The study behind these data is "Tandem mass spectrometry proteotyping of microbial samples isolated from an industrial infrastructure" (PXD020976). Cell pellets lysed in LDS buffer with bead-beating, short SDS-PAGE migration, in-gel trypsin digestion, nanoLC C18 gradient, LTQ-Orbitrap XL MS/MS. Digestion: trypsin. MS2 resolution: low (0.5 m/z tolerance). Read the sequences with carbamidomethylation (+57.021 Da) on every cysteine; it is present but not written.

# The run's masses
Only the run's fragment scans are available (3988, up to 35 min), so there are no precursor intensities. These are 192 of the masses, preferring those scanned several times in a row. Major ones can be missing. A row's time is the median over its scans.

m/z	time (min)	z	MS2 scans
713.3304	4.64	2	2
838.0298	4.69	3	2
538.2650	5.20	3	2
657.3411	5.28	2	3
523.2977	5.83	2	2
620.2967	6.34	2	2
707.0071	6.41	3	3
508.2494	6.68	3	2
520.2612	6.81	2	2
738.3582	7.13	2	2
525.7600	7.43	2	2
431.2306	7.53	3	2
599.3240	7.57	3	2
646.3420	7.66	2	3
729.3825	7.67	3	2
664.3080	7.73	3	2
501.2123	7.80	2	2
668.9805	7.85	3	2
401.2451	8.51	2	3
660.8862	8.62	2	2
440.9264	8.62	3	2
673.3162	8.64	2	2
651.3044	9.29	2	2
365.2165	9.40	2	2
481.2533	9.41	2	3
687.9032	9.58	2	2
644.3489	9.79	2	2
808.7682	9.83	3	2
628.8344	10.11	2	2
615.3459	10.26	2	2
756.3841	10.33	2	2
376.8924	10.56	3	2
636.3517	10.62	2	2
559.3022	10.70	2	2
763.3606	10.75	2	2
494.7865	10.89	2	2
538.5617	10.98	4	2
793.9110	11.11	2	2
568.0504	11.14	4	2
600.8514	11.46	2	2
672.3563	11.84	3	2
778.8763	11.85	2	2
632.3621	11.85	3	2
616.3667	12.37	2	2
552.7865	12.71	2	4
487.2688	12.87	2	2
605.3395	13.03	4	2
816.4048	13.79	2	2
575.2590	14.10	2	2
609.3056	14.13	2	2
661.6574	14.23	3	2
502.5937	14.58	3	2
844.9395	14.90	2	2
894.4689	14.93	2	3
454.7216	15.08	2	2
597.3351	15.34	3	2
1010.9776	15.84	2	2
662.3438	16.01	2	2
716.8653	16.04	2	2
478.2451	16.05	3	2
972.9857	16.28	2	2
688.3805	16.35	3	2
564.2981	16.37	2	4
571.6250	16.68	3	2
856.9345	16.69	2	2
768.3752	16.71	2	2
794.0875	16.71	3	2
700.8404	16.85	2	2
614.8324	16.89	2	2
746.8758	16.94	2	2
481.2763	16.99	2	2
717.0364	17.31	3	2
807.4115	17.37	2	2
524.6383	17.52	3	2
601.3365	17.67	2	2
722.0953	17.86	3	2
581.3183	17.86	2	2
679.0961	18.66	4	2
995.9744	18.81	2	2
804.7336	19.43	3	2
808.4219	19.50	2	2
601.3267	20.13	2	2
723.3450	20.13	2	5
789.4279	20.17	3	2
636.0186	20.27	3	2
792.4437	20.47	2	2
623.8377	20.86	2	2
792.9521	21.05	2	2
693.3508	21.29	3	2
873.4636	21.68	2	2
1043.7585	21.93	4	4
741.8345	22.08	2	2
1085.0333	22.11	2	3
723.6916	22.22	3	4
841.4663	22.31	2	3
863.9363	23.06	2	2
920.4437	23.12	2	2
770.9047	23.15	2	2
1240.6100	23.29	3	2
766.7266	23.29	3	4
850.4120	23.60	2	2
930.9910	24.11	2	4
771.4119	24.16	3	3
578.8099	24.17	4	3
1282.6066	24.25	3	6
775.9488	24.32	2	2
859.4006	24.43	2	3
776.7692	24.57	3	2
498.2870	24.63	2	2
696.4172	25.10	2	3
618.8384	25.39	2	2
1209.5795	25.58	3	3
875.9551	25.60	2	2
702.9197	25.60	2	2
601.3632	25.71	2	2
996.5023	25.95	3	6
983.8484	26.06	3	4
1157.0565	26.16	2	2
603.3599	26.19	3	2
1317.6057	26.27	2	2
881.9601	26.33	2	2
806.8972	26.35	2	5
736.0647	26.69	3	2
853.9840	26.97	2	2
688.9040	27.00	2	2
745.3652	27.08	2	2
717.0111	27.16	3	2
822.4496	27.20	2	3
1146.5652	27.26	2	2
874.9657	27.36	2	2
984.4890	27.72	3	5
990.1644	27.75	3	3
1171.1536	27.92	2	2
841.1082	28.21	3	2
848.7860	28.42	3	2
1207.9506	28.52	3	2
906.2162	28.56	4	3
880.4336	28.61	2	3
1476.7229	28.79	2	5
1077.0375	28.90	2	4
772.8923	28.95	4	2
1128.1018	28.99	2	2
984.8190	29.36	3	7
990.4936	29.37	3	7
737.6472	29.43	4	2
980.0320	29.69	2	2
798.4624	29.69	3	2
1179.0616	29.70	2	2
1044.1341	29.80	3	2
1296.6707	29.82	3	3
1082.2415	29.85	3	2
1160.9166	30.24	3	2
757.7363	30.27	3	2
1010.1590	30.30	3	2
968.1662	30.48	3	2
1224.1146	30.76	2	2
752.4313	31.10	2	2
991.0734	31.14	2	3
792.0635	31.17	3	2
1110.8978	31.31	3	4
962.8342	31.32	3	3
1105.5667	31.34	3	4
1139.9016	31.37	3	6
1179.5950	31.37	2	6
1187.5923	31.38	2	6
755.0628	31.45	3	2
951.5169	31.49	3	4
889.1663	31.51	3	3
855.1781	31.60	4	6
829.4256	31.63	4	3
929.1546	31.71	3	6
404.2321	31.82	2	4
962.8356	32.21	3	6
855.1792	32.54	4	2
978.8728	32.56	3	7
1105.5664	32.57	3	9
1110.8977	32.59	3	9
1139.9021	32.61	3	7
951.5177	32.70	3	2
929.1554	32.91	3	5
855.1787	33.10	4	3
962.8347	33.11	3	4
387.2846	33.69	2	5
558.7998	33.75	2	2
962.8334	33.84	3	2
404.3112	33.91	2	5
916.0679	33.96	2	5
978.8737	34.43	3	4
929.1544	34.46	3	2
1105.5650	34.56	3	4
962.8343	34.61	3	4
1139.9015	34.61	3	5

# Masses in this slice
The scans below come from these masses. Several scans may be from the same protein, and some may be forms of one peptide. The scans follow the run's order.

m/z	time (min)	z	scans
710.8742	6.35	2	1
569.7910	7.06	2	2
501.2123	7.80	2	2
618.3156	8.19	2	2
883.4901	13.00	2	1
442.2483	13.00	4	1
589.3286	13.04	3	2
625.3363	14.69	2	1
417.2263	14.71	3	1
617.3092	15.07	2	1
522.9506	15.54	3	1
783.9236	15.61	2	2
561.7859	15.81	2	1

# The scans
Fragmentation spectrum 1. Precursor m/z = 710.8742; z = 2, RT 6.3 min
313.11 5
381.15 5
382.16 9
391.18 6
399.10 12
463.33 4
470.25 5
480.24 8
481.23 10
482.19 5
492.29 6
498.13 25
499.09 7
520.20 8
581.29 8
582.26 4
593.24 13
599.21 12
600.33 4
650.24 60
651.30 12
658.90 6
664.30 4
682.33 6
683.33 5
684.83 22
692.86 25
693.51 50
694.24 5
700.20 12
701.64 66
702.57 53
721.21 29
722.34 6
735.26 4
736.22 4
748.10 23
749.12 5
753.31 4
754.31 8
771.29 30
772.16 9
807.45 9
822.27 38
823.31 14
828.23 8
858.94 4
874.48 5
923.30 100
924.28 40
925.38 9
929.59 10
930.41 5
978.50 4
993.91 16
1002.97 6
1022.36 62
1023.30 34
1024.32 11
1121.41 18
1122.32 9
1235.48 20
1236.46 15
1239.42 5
Top candidate: GKNVVTTAGTTSER
ID confidence: 0.99
From: Glutamate/aspartate ABC transporter substrate-binding protein (GJQ57_07470, A0A7X2HL34, Ralstonia pickettii)
Annotation:
mz,ion
381.15,b(4)-18
382.16,b(4)-17
391.18,y(3)
399.10,b(4)
470.25,a(5)
480.24,b(5)-18
481.23,b(5)-17
498.13,b(5)
499.09,b(5) iso1
581.29,b(6)-18
593.24,y(5)
599.21,b(6)
600.33,b(6) iso1
650.24,y(6)
651.30,y(6) iso1
700.20,b(7)
701.64,precursor-18^2+
721.21,y(7)
722.34,y(7) iso1
753.31,b(8)-18
754.31,b(8)-17
771.29,b(8)
772.16,b(8) iso1
822.27,y(8)
823.31,y(8) iso1
828.23,b(9)
923.30,y(9)
924.28,y(9) iso1
1022.36,y(10)
1023.30,y(10) iso1
1121.41,y(11)
1122.32,y(11) iso1
1235.48,y(12)
1236.46,y(12) iso1

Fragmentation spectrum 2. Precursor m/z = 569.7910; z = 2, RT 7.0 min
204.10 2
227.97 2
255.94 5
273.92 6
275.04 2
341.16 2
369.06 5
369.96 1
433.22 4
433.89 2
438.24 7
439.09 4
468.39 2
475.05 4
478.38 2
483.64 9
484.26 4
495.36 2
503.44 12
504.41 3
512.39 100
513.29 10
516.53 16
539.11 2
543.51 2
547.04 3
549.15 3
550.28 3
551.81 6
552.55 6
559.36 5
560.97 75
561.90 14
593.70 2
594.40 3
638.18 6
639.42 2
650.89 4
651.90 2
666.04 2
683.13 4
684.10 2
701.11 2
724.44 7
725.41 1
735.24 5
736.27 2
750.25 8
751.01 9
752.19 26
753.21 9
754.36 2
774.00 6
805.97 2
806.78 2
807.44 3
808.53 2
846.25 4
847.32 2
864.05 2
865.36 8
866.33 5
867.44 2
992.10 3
Top candidate: DGTINAEYKK
ID confidence: 0.99
From: Glutamate/aspartate ABC transporter substrate-binding protein (GJQ57_07470, A0A7X2HL34, Ralstonia pickettii)
Annotation:
mz,ion
255.94,b(3)-18
273.92,b(3)
369.06,b(4)-18
369.96,b(4)-18 iso1
433.22,y(7)^2+
438.24,y(3)
483.64,y(8)^2+
512.39,y(9)^2+
549.15,y(4)-18
560.97,precursor-18^2+
638.18,y(5)
683.13,b(7)-18
701.11,b(7)
735.24,y(6)-17
736.27,y(6)-17 iso1
752.19,y(6)
753.21,y(6) iso1
846.25,b(8)-18
865.36,y(7)
866.33,y(7) iso1

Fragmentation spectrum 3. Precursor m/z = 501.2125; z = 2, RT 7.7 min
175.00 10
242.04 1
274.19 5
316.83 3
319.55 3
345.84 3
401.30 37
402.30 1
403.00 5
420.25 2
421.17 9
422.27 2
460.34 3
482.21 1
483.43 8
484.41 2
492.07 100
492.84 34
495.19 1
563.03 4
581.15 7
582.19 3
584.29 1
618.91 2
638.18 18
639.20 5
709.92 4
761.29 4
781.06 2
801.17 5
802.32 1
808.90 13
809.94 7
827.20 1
Top candidate: EAYGCM[Oxidation]VR
ID confidence: 0.99
From: Glutamate/aspartate ABC transporter substrate-binding protein (GJQ57_07470, A0A7X2HL34, Ralstonia pickettii)
Annotation:
mz,ion
175.00,y(1)
274.19,y(2)
319.55,y(5)^2+
401.30,y(6)^2+
421.17,y(3)
422.27,y(3) iso1
492.07,precursor-18^2+
563.03,b(5)-18
638.18,y(5)
639.20,y(5) iso1
801.17,y(6)
802.32,y(6) iso1
827.20,b(7)

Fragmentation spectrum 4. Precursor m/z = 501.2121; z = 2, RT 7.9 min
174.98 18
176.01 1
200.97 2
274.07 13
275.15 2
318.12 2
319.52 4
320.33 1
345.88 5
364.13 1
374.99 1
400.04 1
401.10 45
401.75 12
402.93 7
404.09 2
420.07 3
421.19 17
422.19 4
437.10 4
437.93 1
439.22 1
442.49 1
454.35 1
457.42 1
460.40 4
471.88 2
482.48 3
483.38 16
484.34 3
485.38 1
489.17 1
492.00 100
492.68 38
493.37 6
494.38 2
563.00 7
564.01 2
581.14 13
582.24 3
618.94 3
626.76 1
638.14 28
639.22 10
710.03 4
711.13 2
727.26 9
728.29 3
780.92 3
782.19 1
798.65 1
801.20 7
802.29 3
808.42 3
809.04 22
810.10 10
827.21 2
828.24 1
The same precursor as scan 3 and at about the same time. The peaks in common include that scan's y(1), y(2), y(3), y(5), y(5)^2+, y(6) and y(6)^2+.
Top candidate: EAYGCM[Oxidation]VR
ID confidence: 0.99
From: Glutamate/aspartate ABC transporter substrate-binding protein (GJQ57_07470, A0A7X2HL34, Ralstonia pickettii)
Annotation:
mz,ion
174.98,y(1)
274.07,y(2)
319.52,y(5)^2+
401.10,y(6)^2+
421.19,y(3)
422.19,y(3) iso1
492.00,precursor-18^2+
563.00,b(5)-18
564.01,b(5)-18 iso1
581.14,y(4) or b(5)
638.14,y(5)
639.22,y(5) iso1
710.03,b(6)-18
711.13,b(6)-18 iso1
801.20,y(6)
802.29,y(6) iso1

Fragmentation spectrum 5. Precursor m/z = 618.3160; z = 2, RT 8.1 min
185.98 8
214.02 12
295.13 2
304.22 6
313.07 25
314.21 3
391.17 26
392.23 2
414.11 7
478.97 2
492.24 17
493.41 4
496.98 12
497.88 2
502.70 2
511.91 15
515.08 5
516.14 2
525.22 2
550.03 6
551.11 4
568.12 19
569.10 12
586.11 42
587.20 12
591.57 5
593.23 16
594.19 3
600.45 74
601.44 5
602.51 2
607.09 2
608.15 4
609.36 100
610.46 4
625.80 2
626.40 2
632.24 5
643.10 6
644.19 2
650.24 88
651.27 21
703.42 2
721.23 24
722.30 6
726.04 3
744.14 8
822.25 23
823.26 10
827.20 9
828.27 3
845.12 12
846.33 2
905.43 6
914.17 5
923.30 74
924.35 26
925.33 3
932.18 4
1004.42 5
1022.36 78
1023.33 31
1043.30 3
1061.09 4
Compared with scan 1, the neutral mass is about 185.12 Da lighter. Shared peaks include scan 1's y(3), y(5), y(6), y(7), y(8), y(9) and y(10). Moved by the same mass: scan 1's b(4) to 214.02 (b(2) here), b(5) to 313.07 (b(3) here), b(6) to 414.11 (b(4) here), b(7) to 515.08 (b(5) here), b(8) to 586.11 (b(6) here).
Top candidate: NVVTTAGTTSER
ID confidence: 0.99
From: Glutamate/aspartate ABC transporter substrate-binding protein (GJQ57_07470, A0A7X2HL34, Ralstonia pickettii)
Annotation:
mz,ion
185.98,a(2)
214.02,b(2)
295.13,b(3)-18
313.07,b(3)
391.17,y(3)
392.23,y(3) iso1
414.11,b(4)
492.24,y(4)
493.41,y(4) iso1
511.91,y(10)^2+
515.08,b(5)
516.14,b(5) iso1
568.12,b(6)-18
586.11,b(6)
587.20,b(6) iso1
593.23,y(5)
594.19,y(5) iso1
609.36,precursor-18^2+
632.24,y(6)-18
643.10,b(7)
644.19,b(7) iso1
650.24,y(6)
651.27,y(6) iso1
721.23,y(7)
722.30,y(7) iso1
744.14,b(8)
822.25,y(8)
823.26,y(8) iso1
923.30,y(9)
924.35,y(9) iso1
1004.42,y(10)-18
1022.36,y(10)
1023.33,y(10) iso1
1043.30,b(11)-18

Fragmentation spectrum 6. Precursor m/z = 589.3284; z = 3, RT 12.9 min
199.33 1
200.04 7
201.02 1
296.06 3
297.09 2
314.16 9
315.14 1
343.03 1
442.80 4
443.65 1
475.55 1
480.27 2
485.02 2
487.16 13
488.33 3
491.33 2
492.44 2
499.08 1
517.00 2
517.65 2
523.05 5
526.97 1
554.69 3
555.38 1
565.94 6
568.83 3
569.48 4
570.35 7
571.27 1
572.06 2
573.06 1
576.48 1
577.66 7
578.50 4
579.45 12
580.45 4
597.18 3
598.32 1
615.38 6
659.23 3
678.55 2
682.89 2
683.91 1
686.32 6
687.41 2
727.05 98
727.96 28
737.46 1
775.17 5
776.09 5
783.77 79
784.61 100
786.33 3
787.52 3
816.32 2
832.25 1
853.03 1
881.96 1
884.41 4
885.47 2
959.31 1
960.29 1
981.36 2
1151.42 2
Top candidate: AKNPADWVVVAKPQSR
ID confidence: 0.99
From: Glutamate/aspartate ABC transporter substrate-binding protein (GJQ57_07470, A0A7X2HL34, Ralstonia pickettii)
Annotation:
mz,ion
200.04,b(2)
296.06,b(3)-18
314.16,b(3)
442.80,y(8)^2+
487.16,y(4)
488.33,y(4) iso1
597.18,b(6)
598.32,b(6) iso1
615.38,y(5)
678.55,y(12)^2+
686.32,y(6)
687.41,y(6) iso1
727.05,y(13)^2+
783.77,y(14)^2+
884.41,y(8)
885.47,y(8) iso1
981.36,b(9)

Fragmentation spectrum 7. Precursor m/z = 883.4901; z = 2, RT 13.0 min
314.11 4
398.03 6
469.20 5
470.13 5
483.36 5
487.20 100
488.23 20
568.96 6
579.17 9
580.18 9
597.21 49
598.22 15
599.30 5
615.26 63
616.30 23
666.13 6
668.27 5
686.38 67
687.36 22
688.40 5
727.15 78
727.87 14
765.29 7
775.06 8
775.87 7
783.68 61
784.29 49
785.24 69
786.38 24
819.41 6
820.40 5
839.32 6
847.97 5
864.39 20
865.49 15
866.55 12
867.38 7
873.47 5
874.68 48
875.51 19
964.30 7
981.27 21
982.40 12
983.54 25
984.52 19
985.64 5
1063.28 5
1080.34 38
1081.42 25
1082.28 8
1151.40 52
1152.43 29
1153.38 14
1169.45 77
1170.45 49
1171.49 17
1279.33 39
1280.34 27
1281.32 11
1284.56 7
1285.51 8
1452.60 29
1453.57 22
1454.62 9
Same neutral mass as scan 6, at another charge and at about the same time. The peaks in common include scan 6's b(3), b(6), b(9), y(4), y(5), y(6), y(13)^2+ and y(14)^2+.
Top candidate: AKNPADWVVVAKPQSR
ID confidence: 0.99
From: Glutamate/aspartate ABC transporter substrate-binding protein (GJQ57_07470, A0A7X2HL34, Ralstonia pickettii)
Annotation:
mz,ion
314.11,b(3)
469.20,y(4)-18
487.20,y(4)
488.23,y(4) iso1
568.96,a(6)
579.17,b(6)-18
597.21,b(6)
598.22,b(6) iso1
615.26,y(5)
616.30,y(5) iso1
668.27,y(6)-18
686.38,y(6)
687.36,y(6) iso1
727.15,y(13)^2+
765.29,b(7)-18
783.68,y(14)^2+
785.24,y(7)
786.38,y(7) iso1
847.97,y(15)^2+
864.39,b(8)-18
874.68,precursor-18^2+
964.30,b(9)-17
981.27,b(9)
982.40,b(9) iso1
983.54,y(9)
984.52,y(9) iso1
1063.28,b(10)-17
1080.34,b(10)
1081.42,b(10) iso1
1151.40,b(11)
1152.43,b(11) iso1
1169.45,y(10)
1170.45,y(10) iso1
1279.33,b(12)
1280.34,b(12) iso1
1284.56,y(11)
1452.60,y(13)
1453.57,y(13) iso1

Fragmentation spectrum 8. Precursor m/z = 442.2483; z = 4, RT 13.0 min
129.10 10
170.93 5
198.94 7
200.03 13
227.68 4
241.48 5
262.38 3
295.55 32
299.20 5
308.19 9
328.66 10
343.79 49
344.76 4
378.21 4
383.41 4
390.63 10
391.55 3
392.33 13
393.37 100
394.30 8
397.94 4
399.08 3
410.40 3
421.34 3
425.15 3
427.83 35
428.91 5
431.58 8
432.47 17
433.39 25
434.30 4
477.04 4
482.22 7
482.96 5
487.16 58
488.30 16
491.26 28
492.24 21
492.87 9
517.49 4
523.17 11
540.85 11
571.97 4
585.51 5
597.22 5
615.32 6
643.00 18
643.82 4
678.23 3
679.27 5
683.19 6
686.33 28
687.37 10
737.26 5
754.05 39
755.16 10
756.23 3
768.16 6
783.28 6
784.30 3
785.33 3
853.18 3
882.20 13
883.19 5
The same neutral mass as scan 6, at another charge and at about the same time. Shared peaks include scan 6's b(2), y(4), y(5), y(6) and y(12)^2+.
Top candidate: AKNPADWVVVAKPQSR
ID confidence: 0.99
From: Glutamate/aspartate ABC transporter substrate-binding protein (GJQ57_07470, A0A7X2HL34, Ralstonia pickettii)
Annotation:
mz,ion
200.03,b(2)
295.55,y(8)^3+
308.19,y(5)^2+
328.66,y(9)^3+
343.79,y(6)^2+
390.63,y(10)^3+
392.33,b(7)^2+
393.37,y(7)^2+
482.22,b(5)
487.16,y(4)
488.30,y(4) iso1
491.26,b(9)^2+
523.17,y(14)^3+
540.85,b(10)^2+
615.32,y(5)
643.00,y(11)^2+
678.23,y(12)^2+
686.33,y(6)
687.37,y(6) iso1
783.28,b(7)
784.30,b(7) iso1

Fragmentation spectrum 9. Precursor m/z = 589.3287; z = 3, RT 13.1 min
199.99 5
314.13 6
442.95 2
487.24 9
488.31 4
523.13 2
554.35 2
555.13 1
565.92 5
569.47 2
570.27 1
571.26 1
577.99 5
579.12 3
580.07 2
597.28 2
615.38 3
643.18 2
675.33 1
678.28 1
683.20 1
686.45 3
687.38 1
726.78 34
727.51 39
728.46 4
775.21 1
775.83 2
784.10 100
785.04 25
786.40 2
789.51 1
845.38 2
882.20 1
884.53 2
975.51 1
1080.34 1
Same neutral mass as scan 8, at another charge and at about the same time. Recurring here: scan 8's b(2), y(4), y(5), y(6) and y(14)^3+.
Top candidate: AKNPADWVVVAKPQSR
ID confidence: 0.99
From: Glutamate/aspartate ABC transporter substrate-binding protein (GJQ57_07470, A0A7X2HL34, Ralstonia pickettii)
Annotation:
mz,ion
199.99,b(2)
314.13,b(3)
442.95,y(8)^2+
487.24,y(4)
488.31,y(4) iso1
523.13,y(14)^3+
565.92,y(15)^3+
615.38,y(5)
686.45,y(6)
687.38,y(6) iso1
726.78,y(13)^2+
784.10,y(14)^2+
884.53,y(8)

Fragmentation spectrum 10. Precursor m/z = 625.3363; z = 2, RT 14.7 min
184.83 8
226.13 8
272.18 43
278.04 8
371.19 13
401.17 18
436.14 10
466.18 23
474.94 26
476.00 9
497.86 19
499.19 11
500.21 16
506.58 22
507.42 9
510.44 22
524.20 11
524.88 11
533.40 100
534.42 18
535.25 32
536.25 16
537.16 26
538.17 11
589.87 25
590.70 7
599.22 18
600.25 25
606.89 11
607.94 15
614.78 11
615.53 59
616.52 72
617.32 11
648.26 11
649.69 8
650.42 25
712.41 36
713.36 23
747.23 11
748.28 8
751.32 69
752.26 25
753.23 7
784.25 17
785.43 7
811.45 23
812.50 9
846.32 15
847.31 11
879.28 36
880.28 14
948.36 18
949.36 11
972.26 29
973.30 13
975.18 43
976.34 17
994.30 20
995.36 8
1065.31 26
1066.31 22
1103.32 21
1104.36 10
Top candidate: ALADKTIAGMMK
ID confidence: 0.99
From: Glutamate/aspartate ABC transporter substrate-binding protein (GJQ57_07470, A0A7X2HL34, Ralstonia pickettii)
Annotation:
mz,ion
184.83,b(2)
278.04,y(2)
371.19,b(4)
466.18,y(4)
497.86,y(9)^2+
499.19,b(5)
533.40,y(10)^2+
537.16,y(5)
538.17,y(5) iso1
589.87,y(11)^2+
600.25,b(6)
616.52,precursor-18^2+
650.42,y(6)
751.32,y(7)
752.26,y(7) iso1
784.25,b(8)
785.43,b(8) iso1
879.28,y(8)
880.28,y(8) iso1
972.26,b(10)
973.30,b(10) iso1
994.30,y(9)
995.36,y(9) iso1
1065.31,y(10)
1066.31,y(10) iso1
1103.32,b(11)
1104.36,b(11) iso1

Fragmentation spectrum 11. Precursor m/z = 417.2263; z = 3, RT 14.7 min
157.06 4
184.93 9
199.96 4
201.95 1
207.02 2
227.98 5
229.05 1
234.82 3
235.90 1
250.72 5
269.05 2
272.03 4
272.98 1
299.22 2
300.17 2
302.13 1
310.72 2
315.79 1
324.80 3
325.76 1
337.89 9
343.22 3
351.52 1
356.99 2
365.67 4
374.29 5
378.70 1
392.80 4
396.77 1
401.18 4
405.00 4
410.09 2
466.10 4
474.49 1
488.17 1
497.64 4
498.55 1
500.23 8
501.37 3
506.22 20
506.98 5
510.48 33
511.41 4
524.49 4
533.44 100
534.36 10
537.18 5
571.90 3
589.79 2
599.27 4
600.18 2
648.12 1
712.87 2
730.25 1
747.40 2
Same neutral mass as scan 10, at another charge and at about the same time. Recurring here: scan 10's b(2), y(4), y(5), y(9)^2+ and y(10)^2+.
Top candidate: ALADKTIAGMMK
ID confidence: 0.99
From: Glutamate/aspartate ABC transporter substrate-binding protein (GJQ57_07470, A0A7X2HL34, Ralstonia pickettii)
Annotation:
mz,ion
157.06,a(2)
184.93,b(2)
392.80,b(8)^2+
466.10,y(4)
497.64,y(9)^2+
533.44,y(10)^2+
537.18,y(5)

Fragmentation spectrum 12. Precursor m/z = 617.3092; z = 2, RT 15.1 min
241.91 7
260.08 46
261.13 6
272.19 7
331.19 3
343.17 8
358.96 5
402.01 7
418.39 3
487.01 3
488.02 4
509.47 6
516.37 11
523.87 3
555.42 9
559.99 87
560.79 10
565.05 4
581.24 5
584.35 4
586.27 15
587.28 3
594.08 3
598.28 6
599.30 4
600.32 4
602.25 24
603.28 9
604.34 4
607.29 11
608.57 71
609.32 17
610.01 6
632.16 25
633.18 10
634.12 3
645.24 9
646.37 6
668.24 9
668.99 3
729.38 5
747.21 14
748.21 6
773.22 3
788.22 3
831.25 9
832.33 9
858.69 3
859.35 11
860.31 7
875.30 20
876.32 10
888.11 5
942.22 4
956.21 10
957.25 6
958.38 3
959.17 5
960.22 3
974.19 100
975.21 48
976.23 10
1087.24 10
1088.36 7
Top candidate: DSGVKDWADLK
ID confidence: 0.99
From: Glutamate/aspartate ABC transporter substrate-binding protein (GJQ57_07470, A0A7X2HL34, Ralstonia pickettii)
Annotation:
mz,ion
260.08,y(2)
358.96,b(4)
487.01,b(5)
516.37,y(9)^2+
559.99,y(10)^2+
602.25,b(6)
603.28,b(6) iso1
608.57,precursor-18^2+
632.16,y(5)
633.18,y(5) iso1
747.21,y(6)
748.21,y(6) iso1
788.22,b(7)
831.25,a(8)
859.35,b(8)
860.31,b(8) iso1
875.30,y(7)
876.32,y(7) iso1
956.21,b(9)-18
974.19,y(8) or b(9)
1087.24,b(10)
1088.36,b(10) iso1

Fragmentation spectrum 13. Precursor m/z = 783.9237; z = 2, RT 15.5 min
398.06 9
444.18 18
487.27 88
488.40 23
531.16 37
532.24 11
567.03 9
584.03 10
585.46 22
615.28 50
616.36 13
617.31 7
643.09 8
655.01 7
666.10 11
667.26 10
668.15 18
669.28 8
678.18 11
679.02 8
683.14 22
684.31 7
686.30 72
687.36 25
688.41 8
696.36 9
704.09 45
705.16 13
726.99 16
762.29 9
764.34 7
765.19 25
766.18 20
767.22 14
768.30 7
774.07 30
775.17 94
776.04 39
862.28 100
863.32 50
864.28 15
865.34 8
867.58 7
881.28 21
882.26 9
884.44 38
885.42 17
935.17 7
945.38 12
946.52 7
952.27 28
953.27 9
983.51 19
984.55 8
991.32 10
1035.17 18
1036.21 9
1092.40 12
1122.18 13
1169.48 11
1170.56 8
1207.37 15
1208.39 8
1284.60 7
Compared with scan 6, the neutral mass is about 199.13 Da lighter. The peaks in common include scan 6's y(4), y(5), y(6), y(8) and y(13)^2+. Moved by the same mass: scan 6's b(6) to 398.06 (b(4) here).
Top candidate: NPADWVVVAKPQSR
ID confidence: 0.99
From: Glutamate/aspartate ABC transporter substrate-binding protein (GJQ57_07470, A0A7X2HL34, Ralstonia pickettii)
Annotation:
mz,ion
398.06,b(4)
487.27,y(4)
488.40,y(4) iso1
567.03,b(5)-17
584.03,b(5)
585.46,y(10)^2+
615.28,y(5)
616.36,y(5) iso1
643.09,y(11)^2+
666.10,b(6)-17
683.14,b(6)
684.31,b(6) iso1
686.30,y(6)
687.36,y(6) iso1
726.99,y(13)^2+
764.34,b(7)-18
765.19,b(7)-17
775.17,precursor-18^2+
867.58,y(8)-17
881.28,b(8)
882.26,b(8) iso1
884.44,y(8)
885.42,y(8) iso1
952.27,b(9)
953.27,b(9) iso1
983.51,y(9)
984.55,y(9) iso1
1169.48,y(10)
1170.56,y(10) iso1
1284.60,y(11)

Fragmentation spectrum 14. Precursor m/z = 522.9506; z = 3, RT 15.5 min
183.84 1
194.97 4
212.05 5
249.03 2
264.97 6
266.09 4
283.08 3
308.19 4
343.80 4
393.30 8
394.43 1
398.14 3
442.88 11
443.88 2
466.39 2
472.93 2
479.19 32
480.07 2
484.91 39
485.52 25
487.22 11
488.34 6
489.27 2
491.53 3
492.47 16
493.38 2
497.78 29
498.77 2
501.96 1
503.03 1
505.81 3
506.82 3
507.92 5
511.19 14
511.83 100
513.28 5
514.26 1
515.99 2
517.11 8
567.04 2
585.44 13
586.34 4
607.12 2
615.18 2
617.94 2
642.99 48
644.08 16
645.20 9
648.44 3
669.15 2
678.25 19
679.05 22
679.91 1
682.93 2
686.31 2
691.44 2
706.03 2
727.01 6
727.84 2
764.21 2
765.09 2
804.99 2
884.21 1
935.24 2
The same neutral mass as scan 13, at another charge and at about the same time. Shared peaks include scan 13's b(4), y(4), y(6), y(10)^2+, y(11)^2+ and y(13)^2+.
Top candidate: NPADWVVVAKPQSR
ID confidence: 0.99
From: Glutamate/aspartate ABC transporter substrate-binding protein (GJQ57_07470, A0A7X2HL34, Ralstonia pickettii)
Annotation:
mz,ion
212.05,b(2)
283.08,b(3)
308.19,y(5)^2+
343.80,y(6)^2+
393.30,y(7)^2+
398.14,b(4)
442.88,y(8)^2+
479.19,y(13)-18^3+
484.91,y(13)^3+
487.22,y(4)
492.47,y(9)^2+
517.11,precursor-18^3+
585.44,y(10)^2+
642.99,y(11)^2+
678.25,y(12)^2+
686.31,y(6)
727.01,y(13)^2+

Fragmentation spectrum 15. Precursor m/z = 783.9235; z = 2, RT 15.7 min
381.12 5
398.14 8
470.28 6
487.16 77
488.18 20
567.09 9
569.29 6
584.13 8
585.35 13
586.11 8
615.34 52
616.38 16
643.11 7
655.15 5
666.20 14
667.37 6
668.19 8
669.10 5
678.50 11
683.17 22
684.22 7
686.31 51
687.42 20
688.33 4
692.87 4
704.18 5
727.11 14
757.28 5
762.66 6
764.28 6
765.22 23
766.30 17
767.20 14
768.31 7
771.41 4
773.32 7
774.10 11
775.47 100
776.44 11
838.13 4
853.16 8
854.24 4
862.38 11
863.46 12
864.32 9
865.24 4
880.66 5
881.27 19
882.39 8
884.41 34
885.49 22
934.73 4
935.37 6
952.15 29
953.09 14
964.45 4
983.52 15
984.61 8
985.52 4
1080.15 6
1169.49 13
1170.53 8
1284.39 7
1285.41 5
Same precursor as scan 13 and at about the same time. The peaks in common include scan 13's y(4), y(5), y(6), y(8), y(9), y(10), y(10)^2+ and y(13)^2+.
Top candidate: NPADWVVVAKPQSR
ID confidence: 0.99
From: Glutamate/aspartate ABC transporter substrate-binding protein (GJQ57_07470, A0A7X2HL34, Ralstonia pickettii)
Annotation:
mz,ion
381.12,b(4)-17
398.14,b(4)
487.16,y(4)
488.18,y(4) iso1
567.09,b(5)-17
584.13,b(5)
585.35,y(10)^2+
615.34,y(5)
616.38,y(5) iso1
655.15,a(6)
666.20,b(6)-17
667.37,b(6)-17 iso1
668.19,y(6)-18
678.50,y(12)^2+
683.17,b(6)
684.22,b(6) iso1
686.31,y(6)
687.42,y(6) iso1
727.11,y(13)^2+
764.28,b(7)-18
765.22,b(7)-17
881.27,b(8)
882.39,b(8) iso1
884.41,y(8)
885.49,y(8) iso1
935.37,b(9)-17
983.52,y(9)
984.61,y(9) iso1
1169.49,y(10)
1170.53,y(10) iso1

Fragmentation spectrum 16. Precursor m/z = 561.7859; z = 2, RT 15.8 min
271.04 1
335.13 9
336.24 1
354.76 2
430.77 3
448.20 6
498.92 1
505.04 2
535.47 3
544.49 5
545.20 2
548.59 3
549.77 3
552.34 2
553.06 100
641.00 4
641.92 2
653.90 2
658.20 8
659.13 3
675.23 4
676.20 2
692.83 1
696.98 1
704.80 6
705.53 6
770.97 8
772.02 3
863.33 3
Top candidate: QMGMNIISTK
ID confidence: 0.90
From: Glutamate/aspartate ABC transporter substrate-binding protein (GJQ57_07470, A0A7X2HL34, Ralstonia pickettii)
Annotation:
mz,ion
335.13,y(3)
553.06,precursor-18^2+
658.20,b(6)-17
659.13,b(6)-17 iso1
675.23,b(6)
676.20,b(6) iso1
863.33,y(8)

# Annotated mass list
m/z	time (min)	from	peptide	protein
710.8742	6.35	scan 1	GKNVVTTAGTTSER	Glutamate/aspartate ABC transporter substrate-binding protein (A0A7X2HL34)
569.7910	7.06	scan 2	DGTINAEYKK	Glutamate/aspartate ABC transporter substrate-binding protein (A0A7X2HL34)
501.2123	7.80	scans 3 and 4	EAYGCM[Oxidation]VR	Glutamate/aspartate ABC transporter substrate-binding protein (A0A7X2HL34)
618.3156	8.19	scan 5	NVVTTAGTTSER	Glutamate/aspartate ABC transporter substrate-binding protein (A0A7X2HL34)
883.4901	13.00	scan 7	AKNPADWVVVAKPQSR	Glutamate/aspartate ABC transporter substrate-binding protein (A0A7X2HL34)
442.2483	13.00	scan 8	AKNPADWVVVAKPQSR	Glutamate/aspartate ABC transporter substrate-binding protein (A0A7X2HL34)
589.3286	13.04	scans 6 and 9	AKNPADWVVVAKPQSR	Glutamate/aspartate ABC transporter substrate-binding protein (A0A7X2HL34)
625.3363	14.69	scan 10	ALADKTIAGMMK	Glutamate/aspartate ABC transporter substrate-binding protein (A0A7X2HL34)
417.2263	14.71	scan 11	ALADKTIAGMMK	Glutamate/aspartate ABC transporter substrate-binding protein (A0A7X2HL34)
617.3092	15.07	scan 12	DSGVKDWADLK	Glutamate/aspartate ABC transporter substrate-binding protein (A0A7X2HL34)
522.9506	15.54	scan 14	NPADWVVVAKPQSR	Glutamate/aspartate ABC transporter substrate-binding protein (A0A7X2HL34)
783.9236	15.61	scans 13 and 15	NPADWVVVAKPQSR	Glutamate/aspartate ABC transporter substrate-binding protein (A0A7X2HL34)
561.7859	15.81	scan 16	QMGMNIISTK	Glutamate/aspartate ABC transporter substrate-binding protein (A0A7X2HL34)

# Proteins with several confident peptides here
- Scans 1, 2, 3, 4, 5, 6, 7, 8, 9, 10, 11, 12, 13, 14, 15 and 16: 9 peptides of Glutamate/aspartate ABC transporter substrate-binding protein (GJQ57_07470, A0A7X2HL34, Ralstonia pickettii). These scans cover residues 142-166, 176-185, 216-239 and 247-268 of its 302 residues.